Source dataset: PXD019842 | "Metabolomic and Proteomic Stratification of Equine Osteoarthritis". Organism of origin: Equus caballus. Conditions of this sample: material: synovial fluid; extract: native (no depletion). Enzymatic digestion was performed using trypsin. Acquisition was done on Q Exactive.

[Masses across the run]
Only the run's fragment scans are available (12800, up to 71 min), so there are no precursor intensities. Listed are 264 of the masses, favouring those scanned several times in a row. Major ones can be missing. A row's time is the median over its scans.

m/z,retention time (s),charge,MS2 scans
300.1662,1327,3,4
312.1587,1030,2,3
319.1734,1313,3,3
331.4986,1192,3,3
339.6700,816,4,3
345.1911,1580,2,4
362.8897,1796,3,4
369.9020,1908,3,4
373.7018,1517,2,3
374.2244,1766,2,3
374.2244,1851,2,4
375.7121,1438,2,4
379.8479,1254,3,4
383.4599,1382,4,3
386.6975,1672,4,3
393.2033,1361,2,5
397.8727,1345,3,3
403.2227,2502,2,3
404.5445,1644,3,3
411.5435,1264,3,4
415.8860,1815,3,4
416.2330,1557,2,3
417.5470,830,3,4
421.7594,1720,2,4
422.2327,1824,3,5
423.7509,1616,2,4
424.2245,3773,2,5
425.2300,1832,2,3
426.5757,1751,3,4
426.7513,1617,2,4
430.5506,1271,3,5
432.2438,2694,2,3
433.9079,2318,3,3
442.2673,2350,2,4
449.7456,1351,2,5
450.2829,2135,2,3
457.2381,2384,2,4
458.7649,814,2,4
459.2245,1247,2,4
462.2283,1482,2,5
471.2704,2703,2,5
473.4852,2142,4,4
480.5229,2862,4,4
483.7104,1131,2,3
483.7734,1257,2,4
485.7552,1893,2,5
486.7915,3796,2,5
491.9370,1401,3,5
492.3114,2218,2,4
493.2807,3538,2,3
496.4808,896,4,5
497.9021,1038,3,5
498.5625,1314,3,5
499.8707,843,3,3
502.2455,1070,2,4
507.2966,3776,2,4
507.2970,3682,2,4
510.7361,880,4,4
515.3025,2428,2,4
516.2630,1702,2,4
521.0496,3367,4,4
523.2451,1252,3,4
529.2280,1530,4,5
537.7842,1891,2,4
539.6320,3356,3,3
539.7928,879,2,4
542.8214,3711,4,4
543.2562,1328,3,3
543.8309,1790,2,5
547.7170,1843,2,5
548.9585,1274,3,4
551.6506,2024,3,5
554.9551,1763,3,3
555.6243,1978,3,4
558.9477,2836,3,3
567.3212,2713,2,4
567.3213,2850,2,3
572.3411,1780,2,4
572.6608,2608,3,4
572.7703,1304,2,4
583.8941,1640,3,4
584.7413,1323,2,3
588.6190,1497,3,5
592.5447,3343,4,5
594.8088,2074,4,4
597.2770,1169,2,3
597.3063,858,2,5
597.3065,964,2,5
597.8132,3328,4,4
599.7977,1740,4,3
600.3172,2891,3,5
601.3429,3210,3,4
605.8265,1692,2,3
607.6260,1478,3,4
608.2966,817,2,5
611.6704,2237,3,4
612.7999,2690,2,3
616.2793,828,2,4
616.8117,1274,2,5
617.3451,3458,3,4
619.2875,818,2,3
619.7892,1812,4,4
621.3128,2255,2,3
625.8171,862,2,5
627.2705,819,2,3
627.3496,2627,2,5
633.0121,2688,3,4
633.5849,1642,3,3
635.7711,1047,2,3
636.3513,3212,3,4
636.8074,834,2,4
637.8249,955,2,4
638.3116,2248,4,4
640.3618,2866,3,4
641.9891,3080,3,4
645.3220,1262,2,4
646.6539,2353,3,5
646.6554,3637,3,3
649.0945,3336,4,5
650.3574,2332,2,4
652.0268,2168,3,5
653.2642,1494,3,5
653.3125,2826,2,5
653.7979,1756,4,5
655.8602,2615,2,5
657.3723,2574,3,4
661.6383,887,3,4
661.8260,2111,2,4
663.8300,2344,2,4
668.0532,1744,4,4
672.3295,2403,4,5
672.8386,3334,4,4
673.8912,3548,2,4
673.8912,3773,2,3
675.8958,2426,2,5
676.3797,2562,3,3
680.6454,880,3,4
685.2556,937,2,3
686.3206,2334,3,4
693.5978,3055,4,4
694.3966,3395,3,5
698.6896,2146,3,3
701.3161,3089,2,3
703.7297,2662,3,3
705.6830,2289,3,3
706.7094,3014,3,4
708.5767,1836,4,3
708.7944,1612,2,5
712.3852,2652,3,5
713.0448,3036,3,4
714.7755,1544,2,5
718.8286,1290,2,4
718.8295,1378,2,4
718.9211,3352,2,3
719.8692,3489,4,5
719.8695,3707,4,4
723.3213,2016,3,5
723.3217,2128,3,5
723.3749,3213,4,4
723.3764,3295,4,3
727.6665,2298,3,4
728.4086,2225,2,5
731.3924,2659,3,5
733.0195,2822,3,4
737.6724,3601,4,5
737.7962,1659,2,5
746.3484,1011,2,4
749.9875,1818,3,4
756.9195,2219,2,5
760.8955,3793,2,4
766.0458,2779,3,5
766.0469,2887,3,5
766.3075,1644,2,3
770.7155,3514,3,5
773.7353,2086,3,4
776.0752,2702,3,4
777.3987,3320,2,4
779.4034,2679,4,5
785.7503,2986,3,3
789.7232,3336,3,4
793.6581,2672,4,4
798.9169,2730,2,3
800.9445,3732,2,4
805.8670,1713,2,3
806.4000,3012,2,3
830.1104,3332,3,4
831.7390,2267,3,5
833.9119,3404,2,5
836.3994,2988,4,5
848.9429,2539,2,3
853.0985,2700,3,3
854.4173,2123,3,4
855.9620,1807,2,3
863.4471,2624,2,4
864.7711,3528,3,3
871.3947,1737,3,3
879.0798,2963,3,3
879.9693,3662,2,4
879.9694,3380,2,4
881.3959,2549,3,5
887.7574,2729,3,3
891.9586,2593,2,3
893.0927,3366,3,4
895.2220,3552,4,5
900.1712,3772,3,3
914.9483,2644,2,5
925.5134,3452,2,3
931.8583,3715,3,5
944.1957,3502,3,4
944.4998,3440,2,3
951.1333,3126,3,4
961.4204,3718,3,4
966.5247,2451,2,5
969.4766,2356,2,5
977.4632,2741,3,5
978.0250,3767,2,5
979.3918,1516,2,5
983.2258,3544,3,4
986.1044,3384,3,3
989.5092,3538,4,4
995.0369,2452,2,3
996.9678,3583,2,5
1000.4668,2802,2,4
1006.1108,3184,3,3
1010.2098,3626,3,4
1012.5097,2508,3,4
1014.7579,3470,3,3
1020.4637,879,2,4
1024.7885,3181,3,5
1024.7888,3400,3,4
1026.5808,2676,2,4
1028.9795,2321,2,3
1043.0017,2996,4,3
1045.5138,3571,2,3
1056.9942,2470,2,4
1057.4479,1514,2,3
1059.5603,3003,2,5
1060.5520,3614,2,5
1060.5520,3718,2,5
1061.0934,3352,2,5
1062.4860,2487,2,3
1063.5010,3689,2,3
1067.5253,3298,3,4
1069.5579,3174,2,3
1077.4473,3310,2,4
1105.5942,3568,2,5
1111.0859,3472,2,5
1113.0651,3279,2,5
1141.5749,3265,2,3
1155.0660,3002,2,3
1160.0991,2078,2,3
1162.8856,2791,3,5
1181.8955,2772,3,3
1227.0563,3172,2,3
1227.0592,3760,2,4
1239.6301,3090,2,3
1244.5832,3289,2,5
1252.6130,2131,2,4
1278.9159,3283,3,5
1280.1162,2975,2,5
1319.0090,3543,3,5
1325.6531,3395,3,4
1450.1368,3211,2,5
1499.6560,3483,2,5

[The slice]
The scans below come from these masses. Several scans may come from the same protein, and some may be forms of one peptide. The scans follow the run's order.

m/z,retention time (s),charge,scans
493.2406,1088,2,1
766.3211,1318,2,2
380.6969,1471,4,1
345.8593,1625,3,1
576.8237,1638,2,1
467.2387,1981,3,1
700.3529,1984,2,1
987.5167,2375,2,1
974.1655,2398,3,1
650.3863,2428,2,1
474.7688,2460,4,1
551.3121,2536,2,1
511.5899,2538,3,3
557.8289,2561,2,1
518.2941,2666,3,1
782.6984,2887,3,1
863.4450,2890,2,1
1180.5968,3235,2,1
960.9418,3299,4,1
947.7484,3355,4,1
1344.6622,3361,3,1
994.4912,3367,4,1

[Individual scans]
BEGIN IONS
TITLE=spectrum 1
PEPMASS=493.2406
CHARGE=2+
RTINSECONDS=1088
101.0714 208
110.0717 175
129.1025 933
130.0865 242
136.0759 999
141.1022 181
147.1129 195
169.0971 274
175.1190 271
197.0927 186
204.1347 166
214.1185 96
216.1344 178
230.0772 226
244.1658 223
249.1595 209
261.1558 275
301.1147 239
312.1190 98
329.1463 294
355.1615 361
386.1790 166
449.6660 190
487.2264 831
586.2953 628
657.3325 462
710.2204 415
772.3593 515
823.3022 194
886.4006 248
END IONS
Top hit: VNDAVTND(-h2o)R 85%
Source protein: a variant or close relative of Immmunoglobulin lambda light chain variable region (IGL, A0A0A1E6K4)
Fragment ions: 175.1190 [y1], 197.0927 [b2-NH3], 214.1185 [b2], 301.1147 [internal-NDA], 312.1190 [b3-NH3], 329.1463 [b3], 386.1790 [y3], 487.2264 [y4], 586.2953 [y5], 657.3325 [y6], 772.3593 [y7], 886.4006 [y8]

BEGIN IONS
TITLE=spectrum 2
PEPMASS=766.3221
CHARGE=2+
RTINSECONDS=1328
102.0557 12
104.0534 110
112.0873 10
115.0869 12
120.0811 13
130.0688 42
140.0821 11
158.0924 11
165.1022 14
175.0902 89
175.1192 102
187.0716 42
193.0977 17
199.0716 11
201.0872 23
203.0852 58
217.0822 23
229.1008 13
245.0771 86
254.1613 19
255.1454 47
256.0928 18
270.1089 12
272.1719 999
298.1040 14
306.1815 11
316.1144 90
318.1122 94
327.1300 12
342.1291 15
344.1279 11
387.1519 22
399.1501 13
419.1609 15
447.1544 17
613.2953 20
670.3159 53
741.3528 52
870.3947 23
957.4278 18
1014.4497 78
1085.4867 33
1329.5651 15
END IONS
Top hit: MADEAGSEAGPEDPR 99%
Source protein: Fibrinogen alpha chain (FGA, A0A3Q2HTG2)
Fragment ions: 102.0557 [immonium E], 104.0534 [immonium M], 112.0873 [immonium R-NH3], 158.0924 [y1-NH3], 175.0902 [a2], 175.1192 [y1], 187.0716 [internal-AD], 199.0716 [internal-SE-H2O], 201.0872 [internal-EA], 203.0852 [b2], 217.0822 [internal-SE], 245.0771 [internal-DE], 254.1613 [y2-H2O], 255.1454 [y2-NH3], 272.1719 [y2], 298.1040 [internal-ADE-H2O], 316.1144 [internal-ADE], 318.1122 [b3], 342.1291 [internal-PED], 387.1519 [internal-ADEA], 399.1501 [internal-GPED], 419.1609 [a4], 447.1544 [b4], 613.2953 [y5], 670.3159 [y6], 741.3528 [y7], 870.3947 [y8], 957.4278 [y9], 1014.4497 [y10], 1085.4867 [y11], 1329.5651 [y13]

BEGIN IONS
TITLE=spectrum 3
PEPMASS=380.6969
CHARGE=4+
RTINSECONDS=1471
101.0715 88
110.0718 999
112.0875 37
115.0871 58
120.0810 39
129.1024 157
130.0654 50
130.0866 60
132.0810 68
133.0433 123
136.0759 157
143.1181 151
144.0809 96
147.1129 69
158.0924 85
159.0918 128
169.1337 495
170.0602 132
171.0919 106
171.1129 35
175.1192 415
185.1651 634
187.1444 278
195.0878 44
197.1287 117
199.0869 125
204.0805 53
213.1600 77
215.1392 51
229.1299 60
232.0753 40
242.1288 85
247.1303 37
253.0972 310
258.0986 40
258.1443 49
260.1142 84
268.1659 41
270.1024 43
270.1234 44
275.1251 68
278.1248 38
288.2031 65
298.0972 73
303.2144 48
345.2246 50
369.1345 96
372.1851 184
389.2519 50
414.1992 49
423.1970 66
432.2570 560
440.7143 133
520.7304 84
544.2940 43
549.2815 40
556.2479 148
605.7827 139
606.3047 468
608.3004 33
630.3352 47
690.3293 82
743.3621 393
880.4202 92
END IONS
Top hit: LVPVAC(cam)HHGC(cam)TLR 99%
Source protein: Milk fat globule EGF and factor V/VIII domain containing (MFGE8, F7B0S3)
Fragment ions: 110.0718 [immonium H], 112.0875 [immonium R-NH3], 133.0433 [immonium C(cam)], 143.1181 [internal-VA-CO], 158.0924 [y1-NH3], 169.1337 [internal-VP-CO], 171.1129 [internal-VA], 175.1192 [y1], 185.1651 [a2], 187.1444 [internal-TL-CO], 195.0878 [internal-HG], 197.1287 [internal-VP], 204.0805 [internal-AC(cam)-CO], 213.1600 [b2], 215.1392 [internal-TL], 232.0753 [internal-AC(cam)], 247.1303 [internal-HH-CO], 268.1659 [internal-PVA], 270.1024 [internal-C(cam)H-CO], 275.1251 [internal-HH], 288.2031 [y2], 298.0972 [internal-C(cam)H], 369.1345 [internal-AC(cam)H], 372.1851 [y6^2], 389.2519 [y3], 440.7143 [y7^2], 520.7304 [y8^2], 549.2815 [y4], 556.2479 [y9^2], 605.7827 [y10^2], 606.3047 [y5], 743.3621 [y6], 880.4202 [y7]

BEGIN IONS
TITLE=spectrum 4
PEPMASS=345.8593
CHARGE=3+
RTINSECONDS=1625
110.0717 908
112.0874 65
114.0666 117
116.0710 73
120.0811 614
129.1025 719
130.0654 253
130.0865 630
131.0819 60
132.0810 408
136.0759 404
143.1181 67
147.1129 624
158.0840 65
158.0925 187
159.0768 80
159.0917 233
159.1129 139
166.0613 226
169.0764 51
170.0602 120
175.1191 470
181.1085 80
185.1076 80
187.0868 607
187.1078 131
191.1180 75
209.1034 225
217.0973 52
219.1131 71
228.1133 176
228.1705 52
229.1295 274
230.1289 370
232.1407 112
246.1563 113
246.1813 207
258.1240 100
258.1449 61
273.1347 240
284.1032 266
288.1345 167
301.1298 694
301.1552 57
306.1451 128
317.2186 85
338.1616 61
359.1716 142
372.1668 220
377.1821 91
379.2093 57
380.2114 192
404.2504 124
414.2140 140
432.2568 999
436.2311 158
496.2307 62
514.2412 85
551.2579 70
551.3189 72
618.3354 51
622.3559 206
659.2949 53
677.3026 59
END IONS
Top hit: LYHAFSAVK 99%
Source protein: Serpin family G member 1 (SERPING1, F7CZW9)
Fragment ions: 110.0717 [immonium H], 120.0811 [immonium F], 129.1025 [y1-H2O], 130.0865 [y1-NH3], 136.0759 [immonium Y], 147.1129 [y1], 159.1129 [y3^2], 228.1705 [y2-H2O], 246.1813 [y2], 258.1449 [internal-SAV], 288.1345 [internal-AFS-H2O], 306.1451 [internal-AFS], 317.2186 [y3], 372.1668 [internal-YHA], 377.1821 [internal-AFSA], 380.2114 [y7^2], 404.2504 [y4], 414.2140 [b3], 436.2311 [b8-H2O^2], 551.3189 [y5], 622.3559 [y6]

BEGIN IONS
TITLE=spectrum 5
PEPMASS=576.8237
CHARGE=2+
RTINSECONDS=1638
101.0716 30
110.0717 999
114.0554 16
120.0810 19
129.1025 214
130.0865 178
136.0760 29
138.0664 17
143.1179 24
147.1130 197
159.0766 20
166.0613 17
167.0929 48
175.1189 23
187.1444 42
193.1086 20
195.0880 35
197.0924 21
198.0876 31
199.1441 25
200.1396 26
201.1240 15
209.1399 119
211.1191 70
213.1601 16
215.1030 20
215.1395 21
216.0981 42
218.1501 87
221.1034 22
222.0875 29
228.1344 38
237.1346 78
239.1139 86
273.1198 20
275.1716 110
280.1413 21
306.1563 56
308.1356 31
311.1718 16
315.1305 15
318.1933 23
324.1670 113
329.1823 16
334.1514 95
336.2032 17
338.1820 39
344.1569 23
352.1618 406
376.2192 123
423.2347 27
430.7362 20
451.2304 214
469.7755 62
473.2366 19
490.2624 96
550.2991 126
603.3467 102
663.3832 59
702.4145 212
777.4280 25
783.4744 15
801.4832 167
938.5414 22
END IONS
Top hit: (ac)-ATHVVLNTGAK 99%
Source protein: Aldo-keto reductase family 1 member B1 (AKR1B1, A0A3Q2HCD2)
Fragment ions: 110.0717 [immonium H], 114.0554 [b1], 129.1025 [y1-H2O], 130.0865 [y1-NH3], 147.1130 [y1], 159.0766 [internal-TG], 197.0924 [b2-H2O], 198.0876 [internal-NT-H2O], 199.1441 [internal-VV], 200.1396 [y2-H2O], 201.1240 [y2-NH3], 209.1399 [internal-HV-CO], 211.1191 [internal-TH-CO], 213.1601 [internal-VL], 215.1030 [b2], 216.0981 [internal-NT], 218.1501 [y2], 221.1034 [internal-TH-H2O], 228.1344 [internal-LN], 237.1346 [internal-HV], 239.1139 [internal-TH], 273.1198 [internal-NTG], 275.1716 [y3], 311.1718 [internal-LNT-H2O], 324.1670 [a3], 329.1823 [internal-LNT], 334.1514 [b3-H2O], 336.2032 [internal-HVV], 338.1820 [internal-THV], 344.1569 [internal-NTGA], 352.1618 [b3], 376.2192 [y4], 423.2347 [a4], 430.7362 [b8-H2O^2], 451.2304 [b4], 469.7755 [y9^2], 473.2366 [y5-NH3], 490.2624 [y5], 550.2991 [b5], 603.3467 [y6], 663.3832 [b6], 702.4145 [y7], 777.4280 [b7], 783.4744 [y8-H2O], 801.4832 [y8], 938.5414 [y9]

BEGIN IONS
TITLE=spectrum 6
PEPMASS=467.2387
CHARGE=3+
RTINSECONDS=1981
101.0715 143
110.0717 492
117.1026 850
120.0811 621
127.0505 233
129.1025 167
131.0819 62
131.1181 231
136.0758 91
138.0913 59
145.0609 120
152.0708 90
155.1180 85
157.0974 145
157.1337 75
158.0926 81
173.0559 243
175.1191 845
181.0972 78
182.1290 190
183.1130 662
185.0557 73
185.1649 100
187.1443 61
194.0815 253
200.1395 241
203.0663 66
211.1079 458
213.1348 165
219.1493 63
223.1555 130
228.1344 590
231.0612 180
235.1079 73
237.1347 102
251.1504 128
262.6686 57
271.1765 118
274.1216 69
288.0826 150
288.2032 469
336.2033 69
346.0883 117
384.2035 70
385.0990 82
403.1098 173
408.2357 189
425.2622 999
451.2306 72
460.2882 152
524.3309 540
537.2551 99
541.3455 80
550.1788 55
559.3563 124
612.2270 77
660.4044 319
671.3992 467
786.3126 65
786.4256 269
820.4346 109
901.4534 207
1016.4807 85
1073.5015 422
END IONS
Top hit: VQVGDDDFVHIR 99%
Source protein: Cystatin domain-containing protein (A0A9L0TL07)
Fragment ions: 101.0715 [immonium Q], 110.0717 [immonium H], 120.0811 [immonium F], 129.1025 [internal-VG-CO], 145.0609 [internal-GD-CO], 157.0974 [internal-VG], 158.0926 [y1-NH3], 173.0559 [internal-GD], 175.1191 [y1], 200.1395 [a2], 203.0663 [internal-DD-CO], 211.1079 [b2-NH3], 213.1348 [y3^2], 223.1555 [internal-HI-CO], 228.1344 [b2], 231.0612 [internal-DD], 237.1347 [internal-VH], 251.1504 [internal-HI], 262.6686 [y4^2], 271.1765 [y2-NH3], 288.0826 [internal-GDD], 288.2032 [y2], 336.2033 [y5^2], 346.0883 [internal-DDD], 384.2035 [internal-FVH], 403.1098 [internal-GDDD], 408.2357 [y3-NH3], 425.2622 [y3], 451.2306 [y7^2], 524.3309 [y4], 537.2551 [y9^2], 671.3992 [y5], 786.4256 [y6], 901.4534 [y7], 1016.4807 [y8], 1073.5015 [y9]
Probable second peptide in the scan: LC(cam)TVATLR/2 at m/z 467.26, with 274.1216 [b2], 460.2882 [y4], 559.3563 [y5], 660.4044 [y6], 820.4346 [y7]

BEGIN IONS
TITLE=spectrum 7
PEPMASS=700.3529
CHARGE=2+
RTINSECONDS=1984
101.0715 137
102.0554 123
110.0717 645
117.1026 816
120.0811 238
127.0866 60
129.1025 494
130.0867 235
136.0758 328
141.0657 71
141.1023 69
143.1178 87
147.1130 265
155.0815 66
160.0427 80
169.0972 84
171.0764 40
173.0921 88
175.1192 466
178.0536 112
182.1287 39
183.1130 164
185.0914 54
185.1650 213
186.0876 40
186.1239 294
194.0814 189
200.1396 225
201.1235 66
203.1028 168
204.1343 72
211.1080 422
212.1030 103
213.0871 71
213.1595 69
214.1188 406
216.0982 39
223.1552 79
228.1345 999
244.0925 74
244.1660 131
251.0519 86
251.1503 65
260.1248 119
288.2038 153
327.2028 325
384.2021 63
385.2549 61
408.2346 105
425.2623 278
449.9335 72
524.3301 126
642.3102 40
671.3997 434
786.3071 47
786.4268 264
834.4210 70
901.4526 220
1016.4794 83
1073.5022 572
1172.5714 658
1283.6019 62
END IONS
The same neutral mass as scan 6, at another charge and at about the same time. The peaks in common include that scan's y2, y3, y4, y5, y6, y7, y8 and y9.
Top hit: VQVGDDDFVHIR 99%
Source protein: Cystatin domain-containing protein (A0A9L0TL07)
Fragment ions: 101.0715 [immonium Q], 110.0717 [immonium H], 120.0811 [immonium F], 175.1192 [y1], 200.1396 [a2], 211.1080 [b2-NH3], 223.1552 [internal-HI-CO], 228.1345 [b2], 251.1503 [internal-HI], 288.2038 [y2], 327.2028 [b3], 384.2021 [internal-FVH], 408.2346 [y3-NH3], 425.2623 [y3], 524.3301 [y4], 642.3102 [y11-NH3^2], 671.3997 [y5], 786.4268 [y6], 901.4526 [y7], 1016.4794 [y8], 1073.5022 [y9], 1172.5714 [y10], 1283.6019 [y11-NH3]

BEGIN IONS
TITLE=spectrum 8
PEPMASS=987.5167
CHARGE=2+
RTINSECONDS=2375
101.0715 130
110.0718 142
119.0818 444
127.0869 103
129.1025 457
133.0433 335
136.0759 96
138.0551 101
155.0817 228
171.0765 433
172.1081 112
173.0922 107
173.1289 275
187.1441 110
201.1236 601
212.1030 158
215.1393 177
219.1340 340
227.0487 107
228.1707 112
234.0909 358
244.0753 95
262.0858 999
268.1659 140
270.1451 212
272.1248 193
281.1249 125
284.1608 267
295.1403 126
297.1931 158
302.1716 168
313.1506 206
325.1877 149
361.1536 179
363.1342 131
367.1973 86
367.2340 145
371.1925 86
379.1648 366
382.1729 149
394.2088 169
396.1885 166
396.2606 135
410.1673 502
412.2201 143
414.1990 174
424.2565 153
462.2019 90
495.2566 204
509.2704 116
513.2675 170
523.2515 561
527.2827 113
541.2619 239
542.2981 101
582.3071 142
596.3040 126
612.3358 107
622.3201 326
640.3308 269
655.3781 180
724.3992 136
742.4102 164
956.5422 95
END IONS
Top hit: ESGPGLVKPSQTLSLTC(cam)TV 60%
Source protein: Immunoglobulin heavy constant mu (IGHM, H9GZQ9), if the peptide is right
Fragment ions: 101.0715 [immonium Q], 133.0433 [immonium C(cam)], 201.1236 [y2-H2O], 212.1030 [internal-GPG], 219.1340 [y2], 268.1659 [internal-PGL], 284.1608 [internal-TLS-H2O], 295.1403 [internal-PSQ-H2O], 302.1716 [internal-TLS], 313.1506 [internal-PSQ], 325.1877 [internal-GPGL], 361.1536 [y3-H2O], 363.1342 [internal-TC(cam)T], 367.2340 [internal-PGLV], 379.1648 [y3], 410.1673 [b5-H2O], 414.1990 [internal-PSQT], 462.2019 [y4-H2O], 513.2675 [a6], 523.2515 [b6-H2O], 527.2827 [internal-PSQTL], 541.2619 [b6], 582.3071 [b12-H2O^2], 612.3358 [a7], 622.3201 [b7-H2O], 640.3308 [b7]

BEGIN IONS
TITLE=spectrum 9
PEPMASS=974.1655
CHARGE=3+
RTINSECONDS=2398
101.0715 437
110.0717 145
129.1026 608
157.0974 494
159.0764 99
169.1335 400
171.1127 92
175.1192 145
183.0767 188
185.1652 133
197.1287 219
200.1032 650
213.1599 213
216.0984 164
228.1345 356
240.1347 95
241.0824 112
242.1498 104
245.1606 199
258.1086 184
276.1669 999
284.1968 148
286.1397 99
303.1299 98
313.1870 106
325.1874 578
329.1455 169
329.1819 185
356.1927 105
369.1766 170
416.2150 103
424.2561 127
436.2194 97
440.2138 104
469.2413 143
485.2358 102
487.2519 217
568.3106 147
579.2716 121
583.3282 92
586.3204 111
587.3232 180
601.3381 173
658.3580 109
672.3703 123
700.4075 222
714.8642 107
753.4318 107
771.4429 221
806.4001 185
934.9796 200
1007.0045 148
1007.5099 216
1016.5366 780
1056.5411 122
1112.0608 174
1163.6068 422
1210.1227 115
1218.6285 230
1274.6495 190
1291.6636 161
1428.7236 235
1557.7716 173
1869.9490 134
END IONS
Top hit: GVAQEPVQVGSPTIEHQFPLGAVTSDTR 99%
Source protein: Alpha-1-B glycoprotein (A1BG, F6VJR6)
Fragment ions: 101.0715 [immonium Q], 110.0717 [immonium H], 129.1026 [a2], 157.0974 [b2], 169.1335 [internal-PV-CO], 171.1127 [internal-VA], 175.1192 [y1], 197.1287 [internal-PV], 200.1032 [internal-AQ], 228.1345 [b3], 242.1498 [internal-LGA], 258.1086 [internal-QE], 276.1669 [y2], 286.1397 [internal-SPT], 325.1874 [internal-PVQ], 329.1455 [internal-AQE], 329.1819 [internal-GAVT], 356.1927 [b4], 424.2561 [internal-PVQV], 485.2358 [b5], 568.3106 [internal-PVQVGS], 579.2716 [y5], 714.8642 [y13^2], 806.4001 [y8], 934.9796 [y17^2], 1007.0045 [y19^2], 1007.5099 [y19^2+i], 1016.5366 [y10], 1056.5411 [y20^2], 1112.0608 [y21-NH3^2], 1163.6068 [y11], 1210.1227 [y23-NH3^2], 1218.6285 [y23^2], 1274.6495 [y12-NH3], 1291.6636 [y12], 1428.7236 [y13], 1557.7716 [y14]

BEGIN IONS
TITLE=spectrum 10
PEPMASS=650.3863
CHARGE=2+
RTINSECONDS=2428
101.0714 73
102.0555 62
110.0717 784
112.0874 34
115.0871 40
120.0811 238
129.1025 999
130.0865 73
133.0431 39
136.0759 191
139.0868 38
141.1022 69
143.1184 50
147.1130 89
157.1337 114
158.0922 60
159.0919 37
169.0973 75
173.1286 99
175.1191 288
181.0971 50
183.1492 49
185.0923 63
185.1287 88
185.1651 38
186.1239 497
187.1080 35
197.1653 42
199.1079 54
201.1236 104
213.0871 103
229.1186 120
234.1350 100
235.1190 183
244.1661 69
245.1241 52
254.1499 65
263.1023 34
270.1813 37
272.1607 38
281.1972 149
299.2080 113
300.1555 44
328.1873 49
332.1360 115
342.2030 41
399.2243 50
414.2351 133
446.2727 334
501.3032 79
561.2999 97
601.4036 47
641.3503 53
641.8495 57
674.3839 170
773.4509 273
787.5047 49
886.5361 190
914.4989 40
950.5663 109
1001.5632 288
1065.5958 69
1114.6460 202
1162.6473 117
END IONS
Top hit: GKIDIVIDALSR 99%
Source protein: Corticosteroid-binding globulin (SERPINA6, F7DRS2)
Fragment ions: 112.0874 [immonium R-NH3], 158.0922 [y1-NH3], 169.0973 [b2-NH3], 175.1191 [y1], 186.1239 [b2], 245.1241 [y2-NH3], 254.1499 [internal-ALS-H2O], 272.1607 [internal-ALS], 281.1972 [b3-H2O], 299.2080 [b3], 300.1555 [internal-IDA], 328.1873 [internal-DIV], 342.2030 [internal-IDI], 399.2243 [internal-VIDA], 414.2351 [b4], 446.2727 [y4], 561.2999 [y5], 674.3839 [y6], 773.4509 [y7], 886.5361 [y8], 1001.5632 [y9], 1114.6460 [y10]

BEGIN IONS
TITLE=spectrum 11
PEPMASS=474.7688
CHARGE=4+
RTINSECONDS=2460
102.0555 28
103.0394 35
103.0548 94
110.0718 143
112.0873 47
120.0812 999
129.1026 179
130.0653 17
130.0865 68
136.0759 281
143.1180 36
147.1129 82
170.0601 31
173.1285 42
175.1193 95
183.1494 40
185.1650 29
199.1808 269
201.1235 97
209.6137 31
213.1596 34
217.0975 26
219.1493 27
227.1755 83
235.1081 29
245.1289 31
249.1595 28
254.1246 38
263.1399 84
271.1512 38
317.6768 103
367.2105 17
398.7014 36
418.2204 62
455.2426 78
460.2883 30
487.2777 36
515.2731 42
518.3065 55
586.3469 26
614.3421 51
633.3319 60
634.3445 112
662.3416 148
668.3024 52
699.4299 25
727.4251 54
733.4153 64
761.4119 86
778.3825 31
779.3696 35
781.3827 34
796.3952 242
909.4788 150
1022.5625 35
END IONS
Top hit: FNRPFVLIIYDRNTK 99%
Source protein: Serpin family A member 1 (SERPINA1, F7CYP1)
Fragment ions: 112.0873 [immonium R-NH3], 120.0812 [immonium F], 129.1026 [y1-H2O], 130.0865 [y1-NH3], 136.0759 [immonium Y], 147.1129 [y1], 185.1650 [internal-VL-CO], 199.1808 [internal-LI-CO], 209.6137 [b3^2], 213.1596 [internal-VL], 227.1755 [internal-LI], 245.1289 [internal-PF], 271.1512 [internal-NR], 398.7014 [y6^2], 418.2204 [b3], 455.2426 [y7^2], 487.2777 [a4], 515.2731 [b4], 518.3065 [y4], 633.3319 [y5], 634.3445 [a5], 662.3416 [b5], 733.4153 [a6], 761.4119 [b6], 778.3825 [y6-H2O], 779.3696 [y6-NH3], 796.3952 [y6], 909.4788 [y7], 1022.5625 [y8]

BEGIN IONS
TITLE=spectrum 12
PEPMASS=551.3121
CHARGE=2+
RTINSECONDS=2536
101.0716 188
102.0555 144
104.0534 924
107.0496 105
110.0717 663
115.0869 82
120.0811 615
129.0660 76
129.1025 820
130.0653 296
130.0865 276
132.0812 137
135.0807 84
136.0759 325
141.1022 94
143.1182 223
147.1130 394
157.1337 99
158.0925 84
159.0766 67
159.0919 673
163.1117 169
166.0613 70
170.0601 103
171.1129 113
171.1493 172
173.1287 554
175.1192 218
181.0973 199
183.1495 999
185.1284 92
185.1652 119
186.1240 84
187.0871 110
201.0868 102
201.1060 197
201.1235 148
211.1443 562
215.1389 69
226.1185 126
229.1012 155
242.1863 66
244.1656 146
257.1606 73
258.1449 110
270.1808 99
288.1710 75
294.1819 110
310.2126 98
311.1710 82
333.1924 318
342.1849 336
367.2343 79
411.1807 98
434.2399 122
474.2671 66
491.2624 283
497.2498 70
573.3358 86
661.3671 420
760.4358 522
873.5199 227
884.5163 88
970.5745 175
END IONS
Top hit: MPIVGLGTWK 99%
Source protein: Aldo-keto reductase family 1 member B1 (AKR1B1, A0A3Q2HCD2)
Fragment ions: 104.0534 [immonium M], 129.1025 [y1-H2O], 130.0865 [y1-NH3], 147.1130 [y1], 159.0919 [immonium W], 201.1060 [a2], 229.1012 [b2], 270.1808 [internal-IVG], 310.2126 [internal-PIV], 333.1924 [y2], 342.1849 [b3], 367.2343 [internal-PIVG], 434.2399 [y3], 491.2624 [y4], 661.3671 [y6], 760.4358 [y7], 873.5199 [y8], 970.5745 [y9]

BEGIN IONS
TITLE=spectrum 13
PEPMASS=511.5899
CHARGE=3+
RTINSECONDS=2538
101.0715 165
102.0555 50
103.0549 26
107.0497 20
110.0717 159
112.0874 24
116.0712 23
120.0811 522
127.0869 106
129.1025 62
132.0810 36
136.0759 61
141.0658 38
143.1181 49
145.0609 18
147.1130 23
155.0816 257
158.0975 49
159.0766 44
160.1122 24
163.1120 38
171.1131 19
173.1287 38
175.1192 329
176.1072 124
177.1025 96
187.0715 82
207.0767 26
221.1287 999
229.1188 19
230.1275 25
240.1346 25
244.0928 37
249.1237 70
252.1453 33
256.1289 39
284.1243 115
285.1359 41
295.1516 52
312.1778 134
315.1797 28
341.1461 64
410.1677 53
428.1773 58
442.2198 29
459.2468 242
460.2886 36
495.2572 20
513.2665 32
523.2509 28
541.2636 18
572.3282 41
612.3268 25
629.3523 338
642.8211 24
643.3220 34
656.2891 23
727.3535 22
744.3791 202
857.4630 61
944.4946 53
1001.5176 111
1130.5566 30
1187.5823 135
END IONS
Top hit: TFPGEGSLDGLFHR 99%
Source protein: Fibrinogen alpha chain (FGA, A0A3Q2HTG2)
Fragment ions: 102.0555 [immonium E], 110.0717 [immonium H], 112.0874 [immonium R-NH3], 120.0811 [immonium F], 127.0869 [internal-PG-CO], 143.1181 [internal-GL-CO], 145.0609 [internal-GS], 155.0816 [internal-PG], 159.0766 [internal-GE-CO], 171.1131 [internal-GL], 175.1192 [y1], 187.0715 [internal-GE], 221.1287 [a2], 229.1188 [internal-LD], 230.1275 [y3^2], 244.0928 [internal-GEG], 249.1237 [b2], 284.1243 [internal-PGE], 285.1359 [internal-FH], 295.1516 [y2-NH3], 312.1778 [y2], 315.1797 [y5^2], 341.1461 [internal-PGEG], 428.1773 [internal-PGEGS], 442.2198 [y3-NH3], 459.2468 [y3], 541.2636 [internal-PGEGSL], 572.3282 [y4], 612.3268 [y5-NH3], 629.3523 [y5], 642.8211 [y12^2], 643.3220 [y12^2+i], 727.3535 [y6-NH3], 744.3791 [y6], 857.4630 [y7], 944.4946 [y8], 1001.5176 [y9], 1130.5566 [y10], 1187.5823 [y11]

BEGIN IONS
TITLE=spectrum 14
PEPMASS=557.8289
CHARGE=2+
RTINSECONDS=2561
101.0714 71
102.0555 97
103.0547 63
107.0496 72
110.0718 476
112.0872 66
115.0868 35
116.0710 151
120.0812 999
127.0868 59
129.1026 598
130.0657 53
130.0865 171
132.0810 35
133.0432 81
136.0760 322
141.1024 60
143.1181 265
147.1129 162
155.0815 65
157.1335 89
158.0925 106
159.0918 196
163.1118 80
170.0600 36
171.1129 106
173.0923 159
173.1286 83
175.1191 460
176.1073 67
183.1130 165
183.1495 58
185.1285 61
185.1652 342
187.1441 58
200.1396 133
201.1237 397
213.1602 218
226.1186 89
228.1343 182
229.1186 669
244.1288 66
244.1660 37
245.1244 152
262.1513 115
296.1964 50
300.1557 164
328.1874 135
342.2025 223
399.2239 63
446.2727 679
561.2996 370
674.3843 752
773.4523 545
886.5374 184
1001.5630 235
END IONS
Relative to scan 10, the neutral mass is about 185.11 Da lighter. The peaks in common include that scan's y1, y4, y5, y6, y7, y8 and y9. Moved by the same mass: that scan's b4 to 229.1186 (b2 here).
Top hit: IDIVIDALSR 99%
Source protein: Corticosteroid-binding globulin (SERPINA6, F7DRS2)
Fragment ions: 112.0872 [immonium R-NH3], 157.1335 [internal-AL-CO], 158.0925 [y1-NH3], 175.1191 [y1], 185.1285 [internal-AL], 185.1652 [internal-IV-CO], 201.1237 [a2], 213.1602 [internal-IV], 229.1186 [b2], 245.1244 [y2-NH3], 262.1513 [y2], 300.1557 [internal-IDA], 328.1874 [internal-DIV], 342.2025 [b3], 399.2239 [internal-VIDA], 446.2727 [y4], 561.2996 [y5], 674.3843 [y6], 773.4523 [y7], 886.5374 [y8], 1001.5630 [y9]

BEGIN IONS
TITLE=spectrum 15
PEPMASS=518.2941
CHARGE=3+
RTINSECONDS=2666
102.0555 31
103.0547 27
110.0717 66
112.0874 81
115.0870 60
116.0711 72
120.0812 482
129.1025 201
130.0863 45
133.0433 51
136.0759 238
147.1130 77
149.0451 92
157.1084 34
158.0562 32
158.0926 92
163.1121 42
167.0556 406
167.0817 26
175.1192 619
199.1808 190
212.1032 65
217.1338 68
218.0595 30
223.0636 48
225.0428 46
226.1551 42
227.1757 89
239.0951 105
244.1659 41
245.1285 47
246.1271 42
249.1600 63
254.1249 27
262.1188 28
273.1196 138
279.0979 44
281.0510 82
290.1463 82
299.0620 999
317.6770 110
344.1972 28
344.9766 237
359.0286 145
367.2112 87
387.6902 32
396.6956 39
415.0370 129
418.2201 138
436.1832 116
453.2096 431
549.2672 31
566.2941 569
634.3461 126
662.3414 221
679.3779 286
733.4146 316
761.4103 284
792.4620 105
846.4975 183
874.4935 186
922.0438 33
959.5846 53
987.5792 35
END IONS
Compared with scan 11, this peptide measures about 343.19 Da lighter. Recurring here: scan 11's b3, b5 and b6. Moved by the same mass: scan 11's y4 to 175.1192 (y1 here), y5 to 290.1463 (y2 here), y6 to 453.2096 (y3 here), y7 to 566.2941 (y4 here), y8 to 679.3779 (y5 here).
Top hit: FNRPFVLIIYDR 99%
Source protein: Serpin family A member 1 (SERPINA1, F7CYP1)
Fragment ions: 112.0874 [immonium R-NH3], 120.0812 [immonium F], 136.0759 [immonium Y], 157.1084 [y1-H2O], 158.0926 [y1-NH3], 175.1192 [y1], 199.1808 [internal-LI-CO], 217.1338 [internal-PF-CO], 227.1757 [internal-LI], 245.1285 [internal-PF], 262.1188 [b2], 273.1196 [y2-NH3], 279.0979 [internal-YD], 290.1463 [y2], 344.1972 [internal-PFV], 418.2201 [b3], 436.1832 [y3-NH3], 453.2096 [y3], 549.2672 [y4-NH3], 566.2941 [y4], 634.3461 [a5], 662.3414 [b5], 679.3779 [y5], 733.4146 [a6], 761.4103 [b6], 792.4620 [y6], 846.4975 [a7], 874.4935 [b7], 959.5846 [a8], 987.5792 [b8]

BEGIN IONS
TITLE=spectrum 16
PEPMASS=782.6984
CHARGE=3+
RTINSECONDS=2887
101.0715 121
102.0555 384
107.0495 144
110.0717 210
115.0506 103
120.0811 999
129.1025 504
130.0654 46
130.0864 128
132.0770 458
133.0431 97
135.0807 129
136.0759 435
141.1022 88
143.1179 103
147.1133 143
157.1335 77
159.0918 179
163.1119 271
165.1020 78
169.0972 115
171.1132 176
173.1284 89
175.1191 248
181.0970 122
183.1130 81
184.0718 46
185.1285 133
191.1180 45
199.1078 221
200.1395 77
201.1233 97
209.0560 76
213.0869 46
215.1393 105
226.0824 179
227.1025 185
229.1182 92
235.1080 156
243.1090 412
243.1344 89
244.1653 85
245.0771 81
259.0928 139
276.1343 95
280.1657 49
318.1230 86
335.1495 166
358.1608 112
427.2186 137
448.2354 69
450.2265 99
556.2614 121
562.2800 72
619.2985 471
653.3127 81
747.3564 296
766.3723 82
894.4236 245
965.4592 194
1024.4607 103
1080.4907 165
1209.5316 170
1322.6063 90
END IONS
Top hit: NQPEPTVEEIEDAFQGNLC(cam)R 99%
Source protein: Xanthine dehydrogenase/oxidase (LOC100054601, A0A3Q2H3V8)
Fragment ions: 101.0715 [immonium Q], 102.0555 [immonium E], 120.0811 [immonium F], 133.0431 [immonium C(cam)], 175.1191 [y1], 226.0824 [b2-NH3], 243.1090 [b2], 318.1230 [y2-NH3], 335.1495 [y2], 358.1608 [internal-VEE], 427.2186 [internal-EPTV], 448.2354 [y3], 556.2614 [internal-PTVEE], 562.2800 [y4], 619.2985 [y5], 653.3127 [internal-PEPTVE], 747.3564 [y6], 766.3723 [b7], 894.4236 [y7], 965.4592 [y8], 1024.4607 [b9], 1080.4907 [y9], 1209.5316 [y10], 1322.6063 [y11]

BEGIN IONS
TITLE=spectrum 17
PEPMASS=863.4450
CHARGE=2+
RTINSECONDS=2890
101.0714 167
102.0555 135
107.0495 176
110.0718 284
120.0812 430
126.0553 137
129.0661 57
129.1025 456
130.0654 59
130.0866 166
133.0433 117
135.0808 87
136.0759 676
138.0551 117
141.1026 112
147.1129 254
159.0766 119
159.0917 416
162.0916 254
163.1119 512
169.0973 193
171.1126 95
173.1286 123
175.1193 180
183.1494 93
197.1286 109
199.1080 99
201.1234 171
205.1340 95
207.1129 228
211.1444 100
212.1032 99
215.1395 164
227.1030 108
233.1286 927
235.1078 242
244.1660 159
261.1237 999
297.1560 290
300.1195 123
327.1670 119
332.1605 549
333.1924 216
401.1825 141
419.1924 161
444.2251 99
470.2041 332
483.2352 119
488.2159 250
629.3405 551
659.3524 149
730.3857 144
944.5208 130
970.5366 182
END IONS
Top hit: (+26)-YAASSYLTLTPAQWK 90%
Source protein: Immmunoglobulin lambda light chain variable region (IGL, A0A0A1E6F3)
Fragment ions: 101.0714 [immonium Q], 129.1025 [y1-H2O], 130.0866 [y1-NH3], 136.0759 [immonium Y], 141.1026 [internal-PA-CO], 147.1129 [y1], 159.0766 [internal-AS], 159.0917 [immonium W], 162.0916 [a1], 169.0973 [internal-PA], 171.1126 [internal-TP-CO], 197.1286 [internal-LT-H2O], 199.1080 [internal-TP], 215.1395 [internal-LT], 233.1286 [a2], 261.1237 [b2], 297.1560 [internal-PAQ], 332.1605 [b3], 333.1924 [y2], 401.1825 [b4-H2O], 419.1924 [b4], 444.2251 [y3-NH3], 483.2352 [internal-PAQW], 488.2159 [b5-H2O], 629.3405 [y5], 730.3857 [y6], 944.5208 [y8]

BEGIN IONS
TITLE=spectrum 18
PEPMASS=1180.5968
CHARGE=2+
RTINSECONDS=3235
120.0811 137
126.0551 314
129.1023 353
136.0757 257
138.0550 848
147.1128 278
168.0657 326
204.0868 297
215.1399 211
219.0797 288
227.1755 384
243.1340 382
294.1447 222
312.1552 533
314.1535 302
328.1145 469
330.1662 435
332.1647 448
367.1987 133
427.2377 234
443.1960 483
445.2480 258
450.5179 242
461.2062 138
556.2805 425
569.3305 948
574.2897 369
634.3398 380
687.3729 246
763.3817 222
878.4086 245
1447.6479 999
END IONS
Top hit: ELSMIILLPDDIEDESTGLEK 99%
Source protein: Leukocyte elastase inhibitor (SERPINB1, P05619)
Fragment ions: 129.1023 [y1-H2O], 147.1128 [y1], 215.1399 [a2], 219.0797 [internal-SM], 227.1755 [internal-II], 243.1340 [b2], 312.1552 [b3-H2O], 314.1535 [internal-LSM-H2O], 328.1145 [internal-PDD], 330.1662 [b3], 332.1647 [internal-LSM], 443.1960 [b4-H2O], 445.2480 [internal-LSMI], 461.2062 [b4], 556.2805 [b5-H2O], 574.2897 [b5], 634.3398 [y6], 687.3729 [b6], 763.3817 [y7], 878.4086 [y8], 1447.6479 [y13]

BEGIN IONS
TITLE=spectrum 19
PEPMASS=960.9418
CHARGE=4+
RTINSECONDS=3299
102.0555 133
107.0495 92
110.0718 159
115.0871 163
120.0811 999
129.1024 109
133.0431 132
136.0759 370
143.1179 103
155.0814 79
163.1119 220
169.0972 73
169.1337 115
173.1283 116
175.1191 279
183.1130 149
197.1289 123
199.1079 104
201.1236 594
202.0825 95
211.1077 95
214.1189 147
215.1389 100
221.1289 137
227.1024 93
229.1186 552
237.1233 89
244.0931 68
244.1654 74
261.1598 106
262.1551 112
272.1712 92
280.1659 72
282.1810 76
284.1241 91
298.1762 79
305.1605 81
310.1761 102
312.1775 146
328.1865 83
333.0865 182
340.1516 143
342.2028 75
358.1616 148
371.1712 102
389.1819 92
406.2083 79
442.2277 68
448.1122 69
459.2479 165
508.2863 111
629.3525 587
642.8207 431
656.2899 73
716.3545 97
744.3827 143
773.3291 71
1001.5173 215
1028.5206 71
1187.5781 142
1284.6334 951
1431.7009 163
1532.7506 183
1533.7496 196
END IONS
Top hit: EVVNSEDGSDC(cam)GDAVELDLFRTFPGEGSLDGLFHR selected as M+1 80%; or EVVN(deam)SEDGSDC(cam)GDAVELDLFRTFPGEGSLDGLFHR 10%
Deamidation and a 13C precursor both add about 1 Da.
Source protein: Fibrinogen alpha chain (FGA, A0A3Q2HTG2)
Fragment ions, taking the likeliest candidate: 102.0555 [a1], 110.0718 [immonium H], 120.0811 [immonium F], 133.0431 [immonium C(cam)], 155.0814 [internal-PG], 175.1191 [y1], 201.1236 [a2], 202.0825 [internal-NS], 211.1077 [b2-H2O], 214.1189 [internal-VN], 229.1186 [b2], 244.0931 [internal-GDA], 261.1598 [internal-LF], 284.1241 [internal-PGE], 310.1761 [b3-H2O], 312.1775 [y2], 328.1865 [b3], 333.0865 [internal-DC(cam)G], 340.1516 [internal-ELD-H2O], 342.2028 [internal-VEL], 358.1616 [internal-ELD], 442.2277 [b4], 448.1122 [internal-DC(cam)GD], 459.2479 [y3], 629.3525 [y5], 642.8207 [y12^2], 716.3545 [y13^2], 744.3827 [y6], 773.3291 [b7], 1001.5173 [y9], 1187.5781 [y11], 1284.6334 [y12], 1431.7009 [y13], 1532.7506 [y14], 1533.7496 [y14+i]

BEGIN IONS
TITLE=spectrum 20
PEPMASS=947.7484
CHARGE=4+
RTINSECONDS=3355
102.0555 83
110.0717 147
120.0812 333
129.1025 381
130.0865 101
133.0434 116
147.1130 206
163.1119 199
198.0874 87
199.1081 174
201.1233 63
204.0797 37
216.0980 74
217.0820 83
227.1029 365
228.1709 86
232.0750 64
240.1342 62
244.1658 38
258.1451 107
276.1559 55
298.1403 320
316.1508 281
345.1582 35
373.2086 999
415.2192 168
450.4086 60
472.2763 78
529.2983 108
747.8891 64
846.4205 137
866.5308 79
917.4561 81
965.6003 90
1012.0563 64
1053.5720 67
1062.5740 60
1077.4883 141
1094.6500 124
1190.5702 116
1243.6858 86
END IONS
Top hit: DTVVKPLLVELEGIEKEETFNTLLC(cam)ASETGVPEK 90%
Source protein: Pregnancy zone protein (LOC100061763, F6REX3)
Fragment ions: 102.0555 [immonium E], 120.0812 [immonium F], 129.1025 [y1-H2O], 130.0865 [y1-NH3], 133.0434 [immonium C(cam)], 147.1130 [y1], 198.0874 [internal-NT-H2O], 199.1081 [internal-PE-CO], 201.1233 [internal-TV], 204.0797 [internal-C(cam)A-CO], 216.0980 [internal-NT], 217.0820 [b2], 227.1029 [internal-PE], 228.1709 [internal-VK], 232.0750 [internal-C(cam)A], 258.1451 [y2-H2O], 276.1559 [y2], 298.1403 [b3-H2O], 316.1508 [b3], 345.1582 [internal-LC(cam)A], 373.2086 [y3], 415.2192 [b4], 472.2763 [y4], 529.2983 [y5], 846.4205 [y8], 866.5308 [b8], 917.4561 [y9], 965.6003 [b9], 1053.5720 [b19-NH3^2], 1077.4883 [y10], 1094.6500 [b10], 1190.5702 [y11]

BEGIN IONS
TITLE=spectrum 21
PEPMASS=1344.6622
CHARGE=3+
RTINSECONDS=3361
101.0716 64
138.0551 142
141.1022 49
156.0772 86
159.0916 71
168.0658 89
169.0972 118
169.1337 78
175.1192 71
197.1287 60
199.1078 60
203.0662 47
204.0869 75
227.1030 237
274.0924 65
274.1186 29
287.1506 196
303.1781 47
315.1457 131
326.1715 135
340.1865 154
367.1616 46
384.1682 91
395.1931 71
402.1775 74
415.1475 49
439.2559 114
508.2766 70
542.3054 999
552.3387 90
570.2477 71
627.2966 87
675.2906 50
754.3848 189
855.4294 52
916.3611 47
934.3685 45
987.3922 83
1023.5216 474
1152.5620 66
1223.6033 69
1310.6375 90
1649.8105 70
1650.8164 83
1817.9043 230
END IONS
Top hit: (cam)-AWSWSGDSAPVELLLSDETLPAPELSAEPATPDPAAGAR 40%
Source protein: Alpha-1-B glycoprotein (A1BG, F6VJR6), if the peptide is right
Fragment ions: 101.0716 [a1], 141.1022 [internal-AP-CO], 159.0916 [immonium W], 169.0972 [internal-AP], 169.1337 [internal-PV-CO], 175.1192 [y1], 197.1287 [internal-PV], 199.1078 [internal-TP], 203.0662 [internal-DS], 227.1030 [internal-PE], 274.1186 [internal-WS], 287.1506 [a2], 303.1781 [y3], 315.1457 [b2], 326.1715 [internal-PVE], 340.1865 [internal-PEL], 384.1682 [b3-H2O], 395.1931 [internal-PAPE], 402.1775 [b3], 439.2559 [internal-PVEL], 508.2766 [internal-PAPEL], 542.3054 [y6], 552.3387 [internal-PVELL], 570.2477 [b4-H2O], 627.2966 [internal-PELSAE], 675.2906 [b5], 754.3848 [y8], 855.4294 [y9], 916.3611 [b8-H2O], 934.3685 [b8], 987.3922 [b9-H2O], 1023.5216 [y11], 1152.5620 [y12], 1223.6033 [y13], 1310.6375 [y14], 1649.8105 [y17], 1650.8164 [y33^2], 1817.9043 [y19]

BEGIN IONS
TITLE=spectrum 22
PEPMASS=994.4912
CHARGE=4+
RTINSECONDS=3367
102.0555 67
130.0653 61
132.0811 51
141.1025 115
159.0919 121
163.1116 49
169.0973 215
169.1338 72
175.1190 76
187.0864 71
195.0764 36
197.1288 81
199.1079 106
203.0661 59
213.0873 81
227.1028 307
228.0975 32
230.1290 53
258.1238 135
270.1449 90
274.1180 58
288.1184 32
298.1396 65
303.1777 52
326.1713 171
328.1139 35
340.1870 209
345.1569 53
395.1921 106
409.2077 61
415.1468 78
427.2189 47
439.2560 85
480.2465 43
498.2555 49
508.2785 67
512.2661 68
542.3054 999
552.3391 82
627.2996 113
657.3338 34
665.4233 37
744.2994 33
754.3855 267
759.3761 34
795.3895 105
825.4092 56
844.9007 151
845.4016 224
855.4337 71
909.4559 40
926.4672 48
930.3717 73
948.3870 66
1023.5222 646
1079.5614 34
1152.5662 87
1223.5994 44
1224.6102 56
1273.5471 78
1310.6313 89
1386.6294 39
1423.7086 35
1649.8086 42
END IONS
Top hit: AWSWSGDSAPVELLLSDETLPAPELSAEPATPDPAAGAR 99%
Source protein: Alpha-1-B glycoprotein (A1BG, F6VJR6)
Fragment ions: 102.0555 [immonium E], 141.1025 [internal-AP-CO], 159.0919 [immonium W], 169.0973 [internal-AP], 169.1338 [internal-PV-CO], 175.1190 [y1], 197.1288 [internal-PV], 199.1079 [internal-TP], 203.0661 [internal-DS], 213.0873 [internal-PD], 227.1028 [internal-PE], 230.1290 [a2], 258.1238 [b2], 270.1449 [internal-PAT], 274.1180 [internal-WS], 288.1184 [internal-SAE], 298.1396 [internal-APE], 303.1777 [y3], 326.1713 [internal-PVE], 340.1870 [internal-PEL], 345.1569 [b3], 395.1921 [internal-PAPE], 427.2189 [internal-PELS], 439.2560 [internal-PVEL], 498.2555 [internal-PELSA], 508.2785 [internal-PAPEL], 512.2661 [y11^2], 542.3054 [y6], 552.3391 [internal-PVELL], 627.2996 [internal-PELSAE], 657.3338 [y7], 665.4233 [internal-PVELLL], 754.3855 [y8], 825.4092 [y17^2], 855.4337 [y9], 909.4559 [y19^2], 926.4672 [y10], 930.3717 [b9-H2O], 948.3870 [b9], 1023.5222 [y11], 1152.5662 [y12], 1223.5994 [y13], 1224.6102 [y13+i], 1273.5471 [b12], 1310.6313 [y14], 1386.6294 [b13], 1423.7086 [y15], 1649.8086 [y17]

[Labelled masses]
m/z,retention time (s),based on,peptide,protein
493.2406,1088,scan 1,VNDAVTND(-h2o)R,a variant or close relative of IGL
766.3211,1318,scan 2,MADEAGSEAGPEDPR,FGA
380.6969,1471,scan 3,LVPVAC(cam)HHGC(cam)TLR,MFGE8
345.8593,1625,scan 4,LYHAFSAVK,SERPING1
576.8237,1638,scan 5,(ac)-ATHVVLNTGAK,AKR1B1
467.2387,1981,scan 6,VQVGDDDFVHIR,Cystatin domain-containing protein (A0A9L0TL07)
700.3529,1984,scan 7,VQVGDDDFVHIR,Cystatin domain-containing protein (A0A9L0TL07)
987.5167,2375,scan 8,ESGPGLVKPSQTLSLTC(cam)TV (uncertain),"IGHM, if the peptide is right"
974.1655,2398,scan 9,GVAQEPVQVGSPTIEHQFPLGAVTSDTR,A1BG
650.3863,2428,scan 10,GKIDIVIDALSR,SERPINA6
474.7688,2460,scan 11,FNRPFVLIIYDRNTK,SERPINA1
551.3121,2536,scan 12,MPIVGLGTWK,AKR1B1
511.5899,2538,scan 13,TFPGEGSLDGLFHR,FGA
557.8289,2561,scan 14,IDIVIDALSR,SERPINA6
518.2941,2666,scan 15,FNRPFVLIIYDR,SERPINA1
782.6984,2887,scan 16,NQPEPTVEEIEDAFQGNLC(cam)R,Xanthine dehydrogenase/oxidase (A0A3Q2H3V8)
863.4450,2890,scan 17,(+26)-YAASSYLTLTPAQWK,IGL
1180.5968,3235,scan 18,ELSMIILLPDDIEDESTGLEK,SERPINB1
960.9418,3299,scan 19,EVVNSEDGSDC(cam)GDAVELDLFRTFPGEGSLDGLFHR selected as M+1 (uncertain),FGA
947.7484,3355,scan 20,DTVVKPLLVELEGIEKEETFNTLLC(cam)ASETGVPEK,Pregnancy zone protein (F6REX3)
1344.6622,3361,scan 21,(cam)-AWSWSGDSAPVELLLSDETLPAPELSAEPATPDPAAGAR (only a guess),"A1BG, if the peptide is right"
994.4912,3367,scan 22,AWSWSGDSAPVELLLSDETLPAPELSAEPATPDPAAGAR,A1BG

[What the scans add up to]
- Scans 2, 13 and 19: 3 peptides of Fibrinogen alpha chain (FGA, A0A3Q2HTG2). These scans cover residues 587-621 and 689-703 of its 733 residues.
- Scans 5 and 12: 2 peptides of Aldo-keto reductase family 1 member B1 (AKR1B1, A0A3Q2HCD2). These scans cover residues 35-55 of its 336 residues.
- Scans 9 and 22: 2 peptides of Alpha-1-B glycoprotein (A1BG, F6VJR6). These scans cover residues 64-91 and 292-330 of its 506 residues. Scan 21 may belong here too.
- Scans 10 and 14: 2 peptides of Corticosteroid-binding globulin (SERPINA6, F7DRS2). These scans cover residues 270-281 of its 406 residues.
- Scans 11 and 15: 2 peptides of Serpin family A member 1 (SERPINA1, F7CYP1). These scans cover residues 393-407 of its 421 residues.